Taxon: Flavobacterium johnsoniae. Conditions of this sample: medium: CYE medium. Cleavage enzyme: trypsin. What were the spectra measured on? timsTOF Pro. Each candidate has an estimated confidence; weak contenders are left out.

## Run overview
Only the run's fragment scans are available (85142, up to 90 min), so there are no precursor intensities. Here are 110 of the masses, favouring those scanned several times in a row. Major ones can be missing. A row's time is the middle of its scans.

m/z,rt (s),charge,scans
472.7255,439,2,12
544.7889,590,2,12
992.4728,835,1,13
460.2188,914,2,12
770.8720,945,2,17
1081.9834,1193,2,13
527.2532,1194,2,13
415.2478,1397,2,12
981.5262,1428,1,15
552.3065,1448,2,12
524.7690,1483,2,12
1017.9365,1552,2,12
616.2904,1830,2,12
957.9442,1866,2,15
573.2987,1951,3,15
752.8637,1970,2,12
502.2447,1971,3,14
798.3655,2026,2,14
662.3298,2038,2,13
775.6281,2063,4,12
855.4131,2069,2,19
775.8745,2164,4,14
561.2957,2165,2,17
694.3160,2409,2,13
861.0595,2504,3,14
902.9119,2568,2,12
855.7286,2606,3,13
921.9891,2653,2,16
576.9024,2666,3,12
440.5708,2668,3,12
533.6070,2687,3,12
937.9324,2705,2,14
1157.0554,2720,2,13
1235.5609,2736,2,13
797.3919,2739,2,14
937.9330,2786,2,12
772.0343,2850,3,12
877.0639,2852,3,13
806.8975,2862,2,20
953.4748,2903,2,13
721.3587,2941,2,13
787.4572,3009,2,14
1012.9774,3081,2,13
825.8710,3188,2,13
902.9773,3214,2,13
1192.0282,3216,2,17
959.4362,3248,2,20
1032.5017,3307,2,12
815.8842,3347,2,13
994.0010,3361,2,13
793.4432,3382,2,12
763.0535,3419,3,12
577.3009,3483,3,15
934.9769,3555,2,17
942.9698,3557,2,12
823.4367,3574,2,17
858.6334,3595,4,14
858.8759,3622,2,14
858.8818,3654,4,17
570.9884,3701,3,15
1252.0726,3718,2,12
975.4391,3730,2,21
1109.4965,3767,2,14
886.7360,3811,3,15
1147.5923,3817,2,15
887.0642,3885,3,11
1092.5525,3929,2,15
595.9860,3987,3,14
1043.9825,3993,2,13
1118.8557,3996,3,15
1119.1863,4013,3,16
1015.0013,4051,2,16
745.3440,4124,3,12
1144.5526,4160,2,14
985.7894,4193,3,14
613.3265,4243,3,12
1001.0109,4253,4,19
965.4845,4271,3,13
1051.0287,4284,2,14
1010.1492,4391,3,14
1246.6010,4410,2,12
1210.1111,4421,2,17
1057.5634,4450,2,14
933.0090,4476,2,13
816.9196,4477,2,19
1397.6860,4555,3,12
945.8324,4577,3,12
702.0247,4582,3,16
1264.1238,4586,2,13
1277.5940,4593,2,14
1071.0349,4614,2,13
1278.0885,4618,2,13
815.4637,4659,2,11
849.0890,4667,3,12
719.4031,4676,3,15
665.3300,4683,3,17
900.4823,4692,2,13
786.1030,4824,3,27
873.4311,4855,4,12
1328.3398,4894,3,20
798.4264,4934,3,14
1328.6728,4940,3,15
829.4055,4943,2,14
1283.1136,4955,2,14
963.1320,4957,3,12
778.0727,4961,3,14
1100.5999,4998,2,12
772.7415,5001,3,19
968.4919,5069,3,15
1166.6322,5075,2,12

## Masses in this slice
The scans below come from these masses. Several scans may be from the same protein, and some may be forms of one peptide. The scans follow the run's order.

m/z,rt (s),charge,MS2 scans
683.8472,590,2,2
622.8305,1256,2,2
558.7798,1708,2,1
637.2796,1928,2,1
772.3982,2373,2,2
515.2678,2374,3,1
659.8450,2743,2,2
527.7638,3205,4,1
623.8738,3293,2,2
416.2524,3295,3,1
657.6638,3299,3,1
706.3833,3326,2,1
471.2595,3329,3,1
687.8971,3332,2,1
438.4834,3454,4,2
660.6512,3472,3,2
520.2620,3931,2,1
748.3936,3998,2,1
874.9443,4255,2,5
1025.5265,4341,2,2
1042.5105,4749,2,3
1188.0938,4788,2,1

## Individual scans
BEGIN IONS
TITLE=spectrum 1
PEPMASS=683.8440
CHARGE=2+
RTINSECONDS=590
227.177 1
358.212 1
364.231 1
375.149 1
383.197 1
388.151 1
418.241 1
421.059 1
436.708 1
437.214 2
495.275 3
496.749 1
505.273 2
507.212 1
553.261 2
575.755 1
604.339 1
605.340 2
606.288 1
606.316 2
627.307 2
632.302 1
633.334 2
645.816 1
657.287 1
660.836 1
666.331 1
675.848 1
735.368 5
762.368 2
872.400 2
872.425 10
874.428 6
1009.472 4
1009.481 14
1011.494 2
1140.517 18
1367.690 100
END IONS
Candidate peptides:
1. IIMHHETSGSVR, 0.90
Protein: Candidate alpha-glucosidase Glycoside hydrolase family 97 (Fjoh_1400, A5FK37)
Labelled peaks:
418.24 y4
505.27 y5
606.32 y6
735.37 y7
872.43 y8
436.71 y8^2+
1009.48 y9
1140.52 y10
627.31 y11^2+
227.18 b2
358.21 b3
495.28 b4
375.15 internal ETSG

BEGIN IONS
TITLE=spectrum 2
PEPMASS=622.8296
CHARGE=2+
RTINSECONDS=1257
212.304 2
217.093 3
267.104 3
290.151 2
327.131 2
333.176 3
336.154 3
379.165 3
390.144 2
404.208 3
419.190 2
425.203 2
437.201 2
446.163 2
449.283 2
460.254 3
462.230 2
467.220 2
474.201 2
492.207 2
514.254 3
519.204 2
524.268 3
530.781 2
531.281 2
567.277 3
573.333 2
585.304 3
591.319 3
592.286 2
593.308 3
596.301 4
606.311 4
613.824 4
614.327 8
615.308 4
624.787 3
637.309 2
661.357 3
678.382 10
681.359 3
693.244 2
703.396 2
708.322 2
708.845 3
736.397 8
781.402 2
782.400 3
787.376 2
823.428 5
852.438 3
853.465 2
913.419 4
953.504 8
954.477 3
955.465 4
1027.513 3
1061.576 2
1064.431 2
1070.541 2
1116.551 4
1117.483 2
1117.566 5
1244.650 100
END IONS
Candidate peptides:
1. KYTATIYADAK, 0.99
Protein: Candidate alpha-glucosidase Glycoside hydrolase family 97 (Fjoh_1400, A5FK37)
Labelled peaks:
333.18 y3
404.21 y4
567.28 y5
781.40 y7
852.44 y8
953.50 y9
1116.55 y10
678.38 b6
1027.51 b9
514.25 b9^2+
661.36 b6-17
823.43 b7-18
613.82 parent-18^2+
614.33 parent-17^2+
1244.65 parent
336.15 internal YTA
437.20 internal YTAT

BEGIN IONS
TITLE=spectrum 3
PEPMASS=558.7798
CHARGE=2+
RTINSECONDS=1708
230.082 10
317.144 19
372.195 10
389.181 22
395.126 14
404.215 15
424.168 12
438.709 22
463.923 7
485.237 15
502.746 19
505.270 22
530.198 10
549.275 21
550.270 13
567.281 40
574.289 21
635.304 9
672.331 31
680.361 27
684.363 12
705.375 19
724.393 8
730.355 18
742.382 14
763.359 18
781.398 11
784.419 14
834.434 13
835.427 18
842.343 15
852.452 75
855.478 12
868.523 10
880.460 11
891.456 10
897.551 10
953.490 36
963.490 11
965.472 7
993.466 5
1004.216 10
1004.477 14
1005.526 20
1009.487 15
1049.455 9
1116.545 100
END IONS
Relative to scan 2, this peptide measures about 128.10 Da lighter. The peaks in common include that scan's y4, y5, y7, y8 and y9.
Candidate peptides:
1. YTATIYADAK, 0.99
Protein: Candidate alpha-glucosidase Glycoside hydrolase family 97 (Fjoh_1400, A5FK37)
Labelled peaks:
404.22 y4
567.28 y5
680.36 y6
781.40 y7
852.45 y8
953.49 y9
549.28 y5-18
834.43 y8-18
835.43 y8-17
550.27 parent-17^2+

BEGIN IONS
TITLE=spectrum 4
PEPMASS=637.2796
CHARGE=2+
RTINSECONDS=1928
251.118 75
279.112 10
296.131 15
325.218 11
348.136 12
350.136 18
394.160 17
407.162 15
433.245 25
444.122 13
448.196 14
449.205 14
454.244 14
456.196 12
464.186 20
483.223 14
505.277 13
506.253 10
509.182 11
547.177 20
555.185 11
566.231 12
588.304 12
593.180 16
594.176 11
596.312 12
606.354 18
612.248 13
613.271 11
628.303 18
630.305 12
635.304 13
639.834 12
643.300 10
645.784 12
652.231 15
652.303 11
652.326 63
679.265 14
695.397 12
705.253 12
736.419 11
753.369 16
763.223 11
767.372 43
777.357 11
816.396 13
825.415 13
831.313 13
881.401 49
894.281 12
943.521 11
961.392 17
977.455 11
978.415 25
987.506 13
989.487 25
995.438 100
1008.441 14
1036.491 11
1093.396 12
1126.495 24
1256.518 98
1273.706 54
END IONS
Candidate peptides:
1. FMNDNGYDAVK, 0.90
Protein: Candidate alpha-glucosidase Glycoside hydrolase family 97 (Fjoh_1400, A5FK37)
Labelled peaks:
652.33 y6
881.40 y8
995.44 y9
1126.50 y10
279.11 b2
635.30 y6-17
978.42 y9-17
251.12 a2

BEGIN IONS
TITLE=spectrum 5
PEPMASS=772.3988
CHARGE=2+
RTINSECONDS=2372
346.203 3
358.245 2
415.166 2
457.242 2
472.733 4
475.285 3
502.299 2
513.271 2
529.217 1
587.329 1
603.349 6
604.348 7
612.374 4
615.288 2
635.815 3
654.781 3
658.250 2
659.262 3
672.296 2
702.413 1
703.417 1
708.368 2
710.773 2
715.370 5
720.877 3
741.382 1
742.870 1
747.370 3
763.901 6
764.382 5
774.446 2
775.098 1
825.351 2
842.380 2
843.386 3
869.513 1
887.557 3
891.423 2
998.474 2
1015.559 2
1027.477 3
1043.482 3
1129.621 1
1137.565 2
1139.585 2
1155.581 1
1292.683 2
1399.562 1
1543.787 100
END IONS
Candidate peptides:
1. NHYNELAVTLNQK, 0.90
Protein: Candidate alpha-glucosidase Glycoside hydrolase family 97 (Fjoh_1400, A5FK37)
Labelled peaks:
502.30 y4
603.35 y5
702.41 y6
1015.56 y9
1129.62 y10
1292.68 y11
715.37 y12^2+
415.17 b3
529.22 b4
658.25 b5
842.38 b7
1155.58 b10
869.51 y8-17
825.35 b7-17
1137.57 b10-18
1543.79 parent

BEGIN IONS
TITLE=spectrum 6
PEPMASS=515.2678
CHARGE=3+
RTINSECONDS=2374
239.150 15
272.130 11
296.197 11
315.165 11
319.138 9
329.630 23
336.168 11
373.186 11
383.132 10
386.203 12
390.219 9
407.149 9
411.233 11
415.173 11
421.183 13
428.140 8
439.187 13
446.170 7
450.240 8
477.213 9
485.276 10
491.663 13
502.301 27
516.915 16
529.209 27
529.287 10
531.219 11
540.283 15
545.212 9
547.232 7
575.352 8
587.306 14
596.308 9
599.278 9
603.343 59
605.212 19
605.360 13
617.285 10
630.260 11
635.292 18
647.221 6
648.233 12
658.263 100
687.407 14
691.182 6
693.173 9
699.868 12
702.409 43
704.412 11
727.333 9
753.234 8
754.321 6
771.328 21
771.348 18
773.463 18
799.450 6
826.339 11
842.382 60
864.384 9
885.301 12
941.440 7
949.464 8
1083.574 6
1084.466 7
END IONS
The same neutral mass as scan 5, in a different charge state and at about the same time. The peaks in common include scan 5's b3, b4, b5, b7, y4, y5 and y6.
Candidate peptides:
1. NHYNELAVTLNQK, 0.99
Protein: Candidate alpha-glucosidase Glycoside hydrolase family 97 (Fjoh_1400, A5FK37)
Labelled peaks:
502.30 y4
603.34 y5
702.41 y6
773.46 y7
415.17 b3
529.21 b4
658.26 b5
329.63 b5^2+
771.35 b6
842.38 b7
941.44 b8
485.28 y4-17
754.32 b6-17
630.26 a5

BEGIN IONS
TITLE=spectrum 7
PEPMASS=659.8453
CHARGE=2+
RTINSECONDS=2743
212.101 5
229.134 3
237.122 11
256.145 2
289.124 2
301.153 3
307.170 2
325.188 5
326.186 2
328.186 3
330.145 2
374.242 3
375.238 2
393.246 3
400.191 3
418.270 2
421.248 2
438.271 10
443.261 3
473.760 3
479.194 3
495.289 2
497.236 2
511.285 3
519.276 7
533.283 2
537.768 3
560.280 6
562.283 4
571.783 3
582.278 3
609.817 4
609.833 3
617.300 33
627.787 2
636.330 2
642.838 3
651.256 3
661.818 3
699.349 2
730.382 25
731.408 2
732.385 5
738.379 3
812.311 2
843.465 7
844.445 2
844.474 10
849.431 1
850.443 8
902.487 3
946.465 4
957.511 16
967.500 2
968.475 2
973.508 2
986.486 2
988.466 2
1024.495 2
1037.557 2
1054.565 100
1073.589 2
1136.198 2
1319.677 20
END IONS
Candidate peptides:
1. TYPNLIGNEAAR, 0.99
Protein: Candidate alpha-glucosidase Glycoside hydrolase family 97 (Fjoh_1400, A5FK37)
Labelled peaks:
560.28 y5
617.30 y6
730.38 y7
843.47 y8
957.51 y9
1054.57 y10
519.28 y10-17^2+
237.12 a2
212.10 internal PN
325.19 internal PNL
438.27 internal PNLI
495.29 internal PNLIG

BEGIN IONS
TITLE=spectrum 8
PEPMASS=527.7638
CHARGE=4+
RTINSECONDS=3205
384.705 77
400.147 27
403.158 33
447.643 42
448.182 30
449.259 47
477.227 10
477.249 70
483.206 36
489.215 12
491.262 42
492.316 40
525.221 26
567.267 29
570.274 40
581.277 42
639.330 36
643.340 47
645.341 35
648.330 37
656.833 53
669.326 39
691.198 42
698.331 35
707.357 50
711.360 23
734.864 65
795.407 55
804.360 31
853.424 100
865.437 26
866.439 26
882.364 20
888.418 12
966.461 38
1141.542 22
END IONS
Candidate peptides:
1. KYGGAYGVGVQYAHEMLKH, 0.90
Protein: Nicotinamidase-related amidase (SAMN05444388_10728, A0A1M5QGX3)
Labelled peaks:
865.44 y7
656.83 y11^2+
734.86 y13^2+
477.25 b5
853.42 b9
639.33 y5-18
570.27 y9-17^2+
866.44 y7 iso1

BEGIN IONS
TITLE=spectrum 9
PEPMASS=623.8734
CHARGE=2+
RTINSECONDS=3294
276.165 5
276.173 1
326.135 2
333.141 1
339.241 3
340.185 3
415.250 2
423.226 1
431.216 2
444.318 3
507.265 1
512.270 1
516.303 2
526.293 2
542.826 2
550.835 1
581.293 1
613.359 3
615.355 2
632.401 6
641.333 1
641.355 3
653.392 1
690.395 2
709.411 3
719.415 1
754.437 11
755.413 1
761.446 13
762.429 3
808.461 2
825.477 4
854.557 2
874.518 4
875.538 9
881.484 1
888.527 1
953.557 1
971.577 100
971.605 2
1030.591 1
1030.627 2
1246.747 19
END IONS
Candidate peptides:
1. FKPLETSLLAK, 0.99
Protein: NAD(P)-binding domain-containing protein (Fjoh_3938, A5FCX2)
Labelled peaks:
444.32 y4
632.40 y6
761.45 y7
874.52 y8
971.58 y9
276.17 b2
615.36 b5
550.84 b10^2+
953.56 y9-18
1246.75 parent
339.24 internal KPL
431.22 internal LETS
641.36 internal PLETSL

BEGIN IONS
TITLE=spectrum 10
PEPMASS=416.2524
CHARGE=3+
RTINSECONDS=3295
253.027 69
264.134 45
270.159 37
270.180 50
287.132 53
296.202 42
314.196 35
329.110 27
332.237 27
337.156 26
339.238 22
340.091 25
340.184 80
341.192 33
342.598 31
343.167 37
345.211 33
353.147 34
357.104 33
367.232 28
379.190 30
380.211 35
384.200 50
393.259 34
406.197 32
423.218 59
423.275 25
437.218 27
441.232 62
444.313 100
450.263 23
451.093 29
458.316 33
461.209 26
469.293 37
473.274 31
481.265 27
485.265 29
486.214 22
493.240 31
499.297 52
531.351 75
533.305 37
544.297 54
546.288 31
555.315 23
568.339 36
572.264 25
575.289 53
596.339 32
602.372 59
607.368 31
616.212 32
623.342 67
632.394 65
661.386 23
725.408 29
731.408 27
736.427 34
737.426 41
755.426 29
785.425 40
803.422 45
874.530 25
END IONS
The same neutral mass as scan 9, in a different charge state and at about the same time. Shared peaks include that scan's y4, y6 and y8.
Candidate peptides:
1. FKPLETSLLAK, 0.90
Protein: NAD(P)-binding domain-containing protein (Fjoh_3938, A5FCX2)
Labelled peaks:
444.31 y4
531.35 y5
632.39 y6
874.53 y8
803.42 b7
785.43 b7-18

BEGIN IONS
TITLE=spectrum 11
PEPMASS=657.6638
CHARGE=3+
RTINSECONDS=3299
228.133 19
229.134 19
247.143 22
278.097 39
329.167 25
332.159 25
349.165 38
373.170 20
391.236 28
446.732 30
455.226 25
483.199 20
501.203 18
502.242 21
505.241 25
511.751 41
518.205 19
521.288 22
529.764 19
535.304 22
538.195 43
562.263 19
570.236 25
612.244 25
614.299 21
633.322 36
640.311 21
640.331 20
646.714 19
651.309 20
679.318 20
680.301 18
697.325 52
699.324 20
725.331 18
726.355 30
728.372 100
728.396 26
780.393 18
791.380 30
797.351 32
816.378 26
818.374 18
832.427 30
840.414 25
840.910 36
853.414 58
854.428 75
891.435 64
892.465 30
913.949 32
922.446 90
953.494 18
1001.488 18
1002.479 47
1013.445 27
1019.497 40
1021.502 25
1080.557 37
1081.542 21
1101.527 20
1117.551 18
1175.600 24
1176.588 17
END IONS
Candidate peptides:
1. KYGGAYGVGVQYAHEMLK, 0.99
Protein: Nicotinamidase-related amidase (SAMN05444388_10728, A0A1M5QGX3)
Labelled peaks:
391.24 y3
329.17 y5^2+
728.37 y6
891.44 y7
1019.50 y8
1175.60 y10
840.41 y16^2+
640.31 b6
697.33 b7
349.17 b7^2+
853.41 b9
1080.56 b11
726.36 b14^2+
1001.49 y8-18
1002.48 y8-17
1101.53 y9-17
332.16 b3-17
679.32 b7-18
680.30 b7-17
840.91 y16^2+ iso1

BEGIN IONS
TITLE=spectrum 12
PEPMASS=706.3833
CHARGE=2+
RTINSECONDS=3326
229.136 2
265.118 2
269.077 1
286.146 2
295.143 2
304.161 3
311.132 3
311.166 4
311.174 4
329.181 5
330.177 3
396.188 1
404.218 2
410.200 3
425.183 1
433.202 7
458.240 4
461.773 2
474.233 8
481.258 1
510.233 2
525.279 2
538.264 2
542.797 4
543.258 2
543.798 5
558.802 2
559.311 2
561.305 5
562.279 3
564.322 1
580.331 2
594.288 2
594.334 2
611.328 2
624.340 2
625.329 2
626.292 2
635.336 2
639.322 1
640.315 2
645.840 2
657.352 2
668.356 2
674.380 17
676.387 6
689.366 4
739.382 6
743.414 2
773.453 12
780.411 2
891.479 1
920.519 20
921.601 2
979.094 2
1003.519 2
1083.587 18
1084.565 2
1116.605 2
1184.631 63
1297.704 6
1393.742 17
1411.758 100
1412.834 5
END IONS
Candidate peptides:
1. NLTYFVIKEER, 0.99
Protein: Candidate alpha-glucosidase Glycoside hydrolase family 97 (Fjoh_1400, A5FK37)
Labelled peaks:
304.16 y2
433.20 y3
561.31 y4
674.38 y5
773.45 y6
920.52 y7
1083.59 y8
1184.63 y9
1297.70 y10
329.18 b3
639.32 b5
286.15 y2-18
657.35 y5-17
311.17 b3-18
474.23 b4-18
1411.76 parent
265.12 internal TY

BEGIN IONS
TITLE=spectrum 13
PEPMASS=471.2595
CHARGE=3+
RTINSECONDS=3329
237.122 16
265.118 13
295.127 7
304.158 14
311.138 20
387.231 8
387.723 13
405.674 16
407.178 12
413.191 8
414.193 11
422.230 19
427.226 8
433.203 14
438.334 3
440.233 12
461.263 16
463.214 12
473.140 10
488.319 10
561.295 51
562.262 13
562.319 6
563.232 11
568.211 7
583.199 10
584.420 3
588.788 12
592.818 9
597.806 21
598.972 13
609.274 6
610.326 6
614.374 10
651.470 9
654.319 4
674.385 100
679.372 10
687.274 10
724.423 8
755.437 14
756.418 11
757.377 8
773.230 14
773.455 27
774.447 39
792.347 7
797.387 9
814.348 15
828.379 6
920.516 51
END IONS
The same neutral mass as scan 12, at another charge and at about the same time. Shared peaks include scan 12's y2, y3, y4, y5, y6 and y7.
Candidate peptides:
1. NLTYFVIKEER, 0.99
Protein: Candidate alpha-glucosidase Glycoside hydrolase family 97 (Fjoh_1400, A5FK37)
Labelled peaks:
304.16 y2
433.20 y3
561.30 y4
674.39 y5
773.46 y6
387.23 y6^2+
920.52 y7
592.82 y9^2+
755.44 y6-18
756.42 y6-17
610.33 b10-18^2+
488.32 internal FVIK

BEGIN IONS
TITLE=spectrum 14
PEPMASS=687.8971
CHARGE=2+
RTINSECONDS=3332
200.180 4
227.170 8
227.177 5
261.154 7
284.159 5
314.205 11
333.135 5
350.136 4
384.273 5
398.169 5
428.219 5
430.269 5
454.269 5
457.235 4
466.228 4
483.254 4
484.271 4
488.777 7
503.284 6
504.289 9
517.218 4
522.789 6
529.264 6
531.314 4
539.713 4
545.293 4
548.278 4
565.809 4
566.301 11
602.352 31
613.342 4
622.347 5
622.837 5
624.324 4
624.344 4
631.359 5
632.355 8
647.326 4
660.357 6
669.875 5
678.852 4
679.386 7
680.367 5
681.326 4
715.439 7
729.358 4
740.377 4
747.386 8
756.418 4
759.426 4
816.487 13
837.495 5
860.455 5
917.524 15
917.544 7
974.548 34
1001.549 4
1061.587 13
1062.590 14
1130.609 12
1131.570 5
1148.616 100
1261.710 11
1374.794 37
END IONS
Candidate peptides:
1. ILSSGTTIVELNK, 0.99
Protein: NAD(P)-binding domain-containing protein (Fjoh_3938, A5FCX2)
Labelled peaks:
261.15 y2
503.28 y4
602.35 y5
715.44 y6
816.49 y7
917.52 y8
974.55 y9
1061.59 y10
1148.62 y11
1261.71 y12
631.36 y12^2+
227.18 b2
314.21 b3
660.36 b7
1001.55 b10
522.79 y10-17^2+
1130.61 y11-18
1131.57 y11-17
565.81 y11-18^2+
566.30 y11-17^2+
622.35 y12-18^2+
622.84 y12-17^2+
679.39 parent-17^2+
1374.79 parent
1062.59 y10 iso1

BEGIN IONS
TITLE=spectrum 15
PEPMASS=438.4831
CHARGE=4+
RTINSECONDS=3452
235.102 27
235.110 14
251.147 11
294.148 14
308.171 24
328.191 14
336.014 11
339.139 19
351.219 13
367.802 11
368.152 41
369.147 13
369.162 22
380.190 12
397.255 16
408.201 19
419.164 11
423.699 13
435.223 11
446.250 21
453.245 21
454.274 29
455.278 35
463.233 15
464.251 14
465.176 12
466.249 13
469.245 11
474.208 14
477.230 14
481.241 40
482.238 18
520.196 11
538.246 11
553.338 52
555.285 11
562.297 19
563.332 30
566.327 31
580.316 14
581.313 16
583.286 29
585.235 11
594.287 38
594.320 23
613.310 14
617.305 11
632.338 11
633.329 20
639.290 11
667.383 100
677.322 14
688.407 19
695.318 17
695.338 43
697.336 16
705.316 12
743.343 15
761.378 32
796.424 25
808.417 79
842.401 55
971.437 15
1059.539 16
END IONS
Candidate peptides:
1. LTEHIVDFENVGHLK, 0.99
Protein: NAD(P)-binding domain-containing protein (Fjoh_3938, A5FCX2)
Labelled peaks:
397.26 y3
454.27 y4
553.34 y5
667.38 y6
796.42 y7
481.24 b4
594.32 b5
808.42 b7
463.23 b4-18
469.25 b8-18^2+
453.25 a4
566.33 a5
308.17 internal GHL
368.15 internal TEH
380.19 internal EHI

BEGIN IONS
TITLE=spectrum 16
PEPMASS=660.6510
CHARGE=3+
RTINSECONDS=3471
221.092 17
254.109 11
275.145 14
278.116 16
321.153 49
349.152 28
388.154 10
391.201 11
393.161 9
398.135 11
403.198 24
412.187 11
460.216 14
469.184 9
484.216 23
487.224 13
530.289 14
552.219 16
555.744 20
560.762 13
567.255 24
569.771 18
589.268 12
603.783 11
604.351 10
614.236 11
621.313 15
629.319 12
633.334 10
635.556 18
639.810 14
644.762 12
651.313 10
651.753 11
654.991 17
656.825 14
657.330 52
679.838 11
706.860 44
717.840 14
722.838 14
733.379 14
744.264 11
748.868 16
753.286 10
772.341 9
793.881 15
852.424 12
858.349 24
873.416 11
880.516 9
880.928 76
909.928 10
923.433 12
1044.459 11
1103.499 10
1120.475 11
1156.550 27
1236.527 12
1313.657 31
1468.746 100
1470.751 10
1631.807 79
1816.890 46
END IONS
Candidate peptides:
1. YGGAYGVGVQYAHEMLKH, 0.90
Protein: Nicotinamidase-related amidase (SAMN05444388_10728, A0A1M5QGX3)
Labelled peaks:
657.33 y5
1156.55 y9
656.83 y11^2+
1468.75 y13
1631.81 y14
1816.89 y17
221.09 b2
278.12 b3
349.15 b4
569.77 y9-18^2+
391.20 internal VQY

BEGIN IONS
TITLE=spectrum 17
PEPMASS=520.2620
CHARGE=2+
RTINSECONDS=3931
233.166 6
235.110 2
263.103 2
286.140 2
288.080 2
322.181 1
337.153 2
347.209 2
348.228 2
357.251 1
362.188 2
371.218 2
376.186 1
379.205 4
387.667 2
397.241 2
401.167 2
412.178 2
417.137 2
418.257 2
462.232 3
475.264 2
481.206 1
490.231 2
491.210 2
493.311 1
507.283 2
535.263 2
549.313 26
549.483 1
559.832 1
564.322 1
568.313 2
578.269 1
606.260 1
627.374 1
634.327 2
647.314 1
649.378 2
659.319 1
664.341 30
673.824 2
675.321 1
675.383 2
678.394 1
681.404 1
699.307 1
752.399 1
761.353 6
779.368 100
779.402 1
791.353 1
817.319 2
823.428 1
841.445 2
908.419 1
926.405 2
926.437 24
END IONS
Candidate peptides:
1. LFDDGLGFR, 0.99
Protein: Candidate alpha-glucosidase Glycoside hydrolase family 97 (Fjoh_1400, A5FK37)
Labelled peaks:
379.21 y3
549.31 y5
664.34 y6
779.37 y7
926.44 y8
376.19 b3
491.21 b4
475.26 y4-17
647.31 y6-17
761.35 y7-18
908.42 y8-18
233.17 a2
235.11 internal FD-28
263.10 internal FD
286.14 internal DGL
288.08 internal DDG
401.17 internal DDGL

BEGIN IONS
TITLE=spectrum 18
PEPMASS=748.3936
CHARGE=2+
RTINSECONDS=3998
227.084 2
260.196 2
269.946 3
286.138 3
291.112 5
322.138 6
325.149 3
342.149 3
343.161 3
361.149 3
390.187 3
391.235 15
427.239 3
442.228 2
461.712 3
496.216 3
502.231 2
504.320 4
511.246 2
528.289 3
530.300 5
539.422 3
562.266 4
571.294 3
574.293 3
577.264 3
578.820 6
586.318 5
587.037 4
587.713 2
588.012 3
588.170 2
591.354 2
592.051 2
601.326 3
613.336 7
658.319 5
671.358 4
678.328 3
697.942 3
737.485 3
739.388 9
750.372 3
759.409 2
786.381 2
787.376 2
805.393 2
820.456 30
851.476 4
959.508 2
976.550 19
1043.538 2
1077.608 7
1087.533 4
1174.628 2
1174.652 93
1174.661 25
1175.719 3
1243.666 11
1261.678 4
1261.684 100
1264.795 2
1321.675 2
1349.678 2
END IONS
Candidate peptides:
1. SFSPTGVQTSLMLK, 0.99
Protein: Candidate alpha-glucosidase Glycoside hydrolase family 97 (Fjoh_1400, A5FK37)
Labelled peaks:
260.20 y2
391.24 y3
504.32 y4
591.35 y5
820.46 y7
976.55 y9
1077.61 y10
1174.65 y11
1261.68 y12
322.14 b3
577.26 b6
1349.68 b13
959.51 y9-17
530.30 y10-18^2+
578.82 y11-18^2+
1243.67 y12-18
502.23 b5-18
658.32 b7-18
786.38 b8-18
787.38 b8-17
1087.53 b11-18
1321.68 a13
739.39 parent-18^2+
286.14 internal SPT
343.16 internal SPTG

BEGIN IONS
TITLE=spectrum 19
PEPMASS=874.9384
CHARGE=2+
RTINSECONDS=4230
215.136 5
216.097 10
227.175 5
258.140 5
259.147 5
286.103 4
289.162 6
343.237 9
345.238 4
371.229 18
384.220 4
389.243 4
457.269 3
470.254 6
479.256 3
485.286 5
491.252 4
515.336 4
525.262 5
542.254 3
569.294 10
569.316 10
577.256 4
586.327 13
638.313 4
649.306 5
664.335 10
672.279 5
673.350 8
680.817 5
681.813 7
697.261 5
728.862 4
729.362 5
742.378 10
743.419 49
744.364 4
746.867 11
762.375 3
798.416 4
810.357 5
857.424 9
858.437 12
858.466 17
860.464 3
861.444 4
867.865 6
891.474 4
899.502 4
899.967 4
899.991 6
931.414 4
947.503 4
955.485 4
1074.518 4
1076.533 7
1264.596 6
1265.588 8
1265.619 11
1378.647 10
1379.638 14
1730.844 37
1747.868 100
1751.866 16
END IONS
Candidate peptides:
1. TGVINTSSMDPMLLNR, 0.99
Protein: Type IX secretion system membrane protein PorP/SprF (Fjoh_4749, A5FAM8)
Labelled peaks:
289.16 y2
515.34 y4
743.42 y6
858.44 y7
1076.53 y9
1264.60 y11
1378.65 y12
258.14 b3
371.23 b4
586.33 b6
673.35 b7
680.82 y12-18^2+
569.29 b6-17
742.38 b8-18

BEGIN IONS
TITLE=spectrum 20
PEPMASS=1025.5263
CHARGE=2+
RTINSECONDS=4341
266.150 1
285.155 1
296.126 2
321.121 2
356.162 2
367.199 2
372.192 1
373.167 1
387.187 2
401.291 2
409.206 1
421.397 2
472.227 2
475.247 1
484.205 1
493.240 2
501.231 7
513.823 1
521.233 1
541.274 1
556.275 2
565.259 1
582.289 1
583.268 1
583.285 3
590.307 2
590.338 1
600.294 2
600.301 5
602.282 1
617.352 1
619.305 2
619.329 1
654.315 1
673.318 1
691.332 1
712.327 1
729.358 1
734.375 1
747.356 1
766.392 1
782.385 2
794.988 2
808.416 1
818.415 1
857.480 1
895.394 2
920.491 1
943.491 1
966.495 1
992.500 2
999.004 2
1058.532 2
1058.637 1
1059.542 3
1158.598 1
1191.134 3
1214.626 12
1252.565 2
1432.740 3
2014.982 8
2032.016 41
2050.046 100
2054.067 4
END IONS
Candidate peptides:
1. QWKIDFDIPAAFAAEAQK as its M+1 isotope, 0.35
2. QTTSTVFAGVDSGFNHLIR, 0.35
Different peptides fit this precursor.
Protein: NAD(P)-binding domain-containing protein (Fjoh_3938, A5FCX2), if the peptide is right
Labelled peaks for the leading candidate:
475.25 y4
747.36 y14^2+
818.42 b6
1214.63 b10
1432.74 b12
600.30 y6-17
654.32 b5-17

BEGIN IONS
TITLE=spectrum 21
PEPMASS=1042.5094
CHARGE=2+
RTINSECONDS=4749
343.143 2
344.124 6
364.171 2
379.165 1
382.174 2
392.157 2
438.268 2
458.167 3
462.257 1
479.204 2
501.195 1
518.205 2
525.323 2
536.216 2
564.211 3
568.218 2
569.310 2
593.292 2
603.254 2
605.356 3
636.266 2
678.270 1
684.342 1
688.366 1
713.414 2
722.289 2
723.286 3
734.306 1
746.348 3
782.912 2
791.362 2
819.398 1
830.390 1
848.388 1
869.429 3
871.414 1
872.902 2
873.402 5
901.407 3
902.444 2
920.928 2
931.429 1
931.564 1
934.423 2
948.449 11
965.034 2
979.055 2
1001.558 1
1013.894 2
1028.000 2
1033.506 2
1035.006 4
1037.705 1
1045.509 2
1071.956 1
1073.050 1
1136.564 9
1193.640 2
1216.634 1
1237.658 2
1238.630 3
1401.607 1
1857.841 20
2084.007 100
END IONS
Candidate peptides:
1. LIGGPMDYTPGIFEMDISK, 0.90
Protein: Candidate alpha-glucosidase Glycoside hydrolase family 97 (Fjoh_1400, A5FK37)
Labelled peaks:
462.26 y4
593.29 y5
1136.56 y10
1857.84 y17
438.27 b5
569.31 b6
684.34 b7
948.45 b9
1045.51 b10
1033.51 parent-18^2+
2084.01 parent
343.14 internal GGPM

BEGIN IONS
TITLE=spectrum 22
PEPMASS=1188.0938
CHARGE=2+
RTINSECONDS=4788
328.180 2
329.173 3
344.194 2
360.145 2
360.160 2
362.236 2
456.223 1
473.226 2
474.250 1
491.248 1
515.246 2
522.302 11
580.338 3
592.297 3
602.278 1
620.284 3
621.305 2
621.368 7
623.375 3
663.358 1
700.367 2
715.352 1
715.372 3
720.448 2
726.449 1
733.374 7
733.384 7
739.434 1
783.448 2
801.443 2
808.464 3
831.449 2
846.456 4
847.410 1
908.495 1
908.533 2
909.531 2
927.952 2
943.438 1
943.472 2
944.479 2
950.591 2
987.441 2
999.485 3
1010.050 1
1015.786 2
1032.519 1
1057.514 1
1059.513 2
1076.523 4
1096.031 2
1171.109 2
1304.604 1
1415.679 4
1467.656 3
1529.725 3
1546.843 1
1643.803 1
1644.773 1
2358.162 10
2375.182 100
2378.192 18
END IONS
Candidate peptides:
1. FLTEELLNDNDYTSVVTFVR, 0.99
Protein: NAD(P)-binding domain-containing protein (Fjoh_3938, A5FCX2)
Labelled peaks:
522.30 y4
621.37 y5
720.45 y6
908.53 y8
1415.68 y12
1529.73 y13
491.25 b4
620.28 b5
733.37 b6
846.46 b7
1304.60 b11
1467.66 b12
344.19 b3-18
602.28 b5-18
715.37 b6-18
943.47 b8-17
1057.51 b9-18
592.30 a5
2375.18 parent
473.23 internal LTEE
909.53 y8 iso1

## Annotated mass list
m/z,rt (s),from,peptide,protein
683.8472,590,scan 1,IIMHHETSGSVR,Candidate alpha-glucosidase Glycoside hydrolase family 97 (A5FK37)
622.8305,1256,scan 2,KYTATIYADAK,Candidate alpha-glucosidase Glycoside hydrolase family 97 (A5FK37)
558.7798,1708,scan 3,YTATIYADAK,Candidate alpha-glucosidase Glycoside hydrolase family 97 (A5FK37)
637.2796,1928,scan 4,FMNDNGYDAVK,Candidate alpha-glucosidase Glycoside hydrolase family 97 (A5FK37)
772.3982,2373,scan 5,NHYNELAVTLNQK,Candidate alpha-glucosidase Glycoside hydrolase family 97 (A5FK37)
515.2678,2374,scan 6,NHYNELAVTLNQK,Candidate alpha-glucosidase Glycoside hydrolase family 97 (A5FK37)
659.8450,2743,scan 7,TYPNLIGNEAAR,Candidate alpha-glucosidase Glycoside hydrolase family 97 (A5FK37)
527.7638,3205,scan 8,KYGGAYGVGVQYAHEMLKH,Nicotinamidase-related amidase (A0A1M5QGX3)
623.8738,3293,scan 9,FKPLETSLLAK,NAD(P)-binding domain-containing protein (A5FCX2)
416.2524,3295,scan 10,FKPLETSLLAK,NAD(P)-binding domain-containing protein (A5FCX2)
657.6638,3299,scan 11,KYGGAYGVGVQYAHEMLK,Nicotinamidase-related amidase (A0A1M5QGX3)
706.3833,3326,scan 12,NLTYFVIKEER,Candidate alpha-glucosidase Glycoside hydrolase family 97 (A5FK37)
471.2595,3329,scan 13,NLTYFVIKEER,Candidate alpha-glucosidase Glycoside hydrolase family 97 (A5FK37)
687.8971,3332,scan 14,ILSSGTTIVELNK,NAD(P)-binding domain-containing protein (A5FCX2)
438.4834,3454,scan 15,LTEHIVDFENVGHLK,NAD(P)-binding domain-containing protein (A5FCX2)
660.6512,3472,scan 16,YGGAYGVGVQYAHEMLKH,Nicotinamidase-related amidase (A0A1M5QGX3)
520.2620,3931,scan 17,LFDDGLGFR,Candidate alpha-glucosidase Glycoside hydrolase family 97 (A5FK37)
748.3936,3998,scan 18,SFSPTGVQTSLMLK,Candidate alpha-glucosidase Glycoside hydrolase family 97 (A5FK37)
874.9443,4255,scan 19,TGVINTSSMDPMLLNR,Type IX secretion system membrane protein PorP/SprF (A5FAM8)
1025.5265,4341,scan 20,QWKIDFDIPAAFAAEAQK as its M+1 isotope (only a guess),"NAD(P)-binding domain-containing protein (A5FCX2), if the peptide is right"
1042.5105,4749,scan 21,LIGGPMDYTPGIFEMDISK,Candidate alpha-glucosidase Glycoside hydrolase family 97 (A5FK37)
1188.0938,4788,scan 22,FLTEELLNDNDYTSVVTFVR,NAD(P)-binding domain-containing protein (A5FCX2)

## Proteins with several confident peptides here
- Scans 1, 2, 3, 4, 5, 6, 7, 12, 13, 17, 18 and 21: 10 peptides of Candidate alpha-glucosidase Glycoside hydrolase family 97 (Fjoh_1400, A5FK37). These scans cover residues 100-112, 124-132, 140-150, 199-212, 411-422, 434-444, 495-506, 529-547 and 652-662 of its 704 residues.
- Scans 8, 11 and 16: 3 peptides of Nicotinamidase-related amidase (SAMN05444388_10728, A0A1M5QGX3). These scans cover residues 211-229 of its 229 residues.
- Scans 9, 10, 14, 15 and 22: 4 peptides of NAD(P)-binding domain-containing protein (Fjoh_3938, A5FCX2). These scans cover residues 15-34, 44-58, 178-188 and 196-208 of its 212 residues. Scan 20 may belong here too.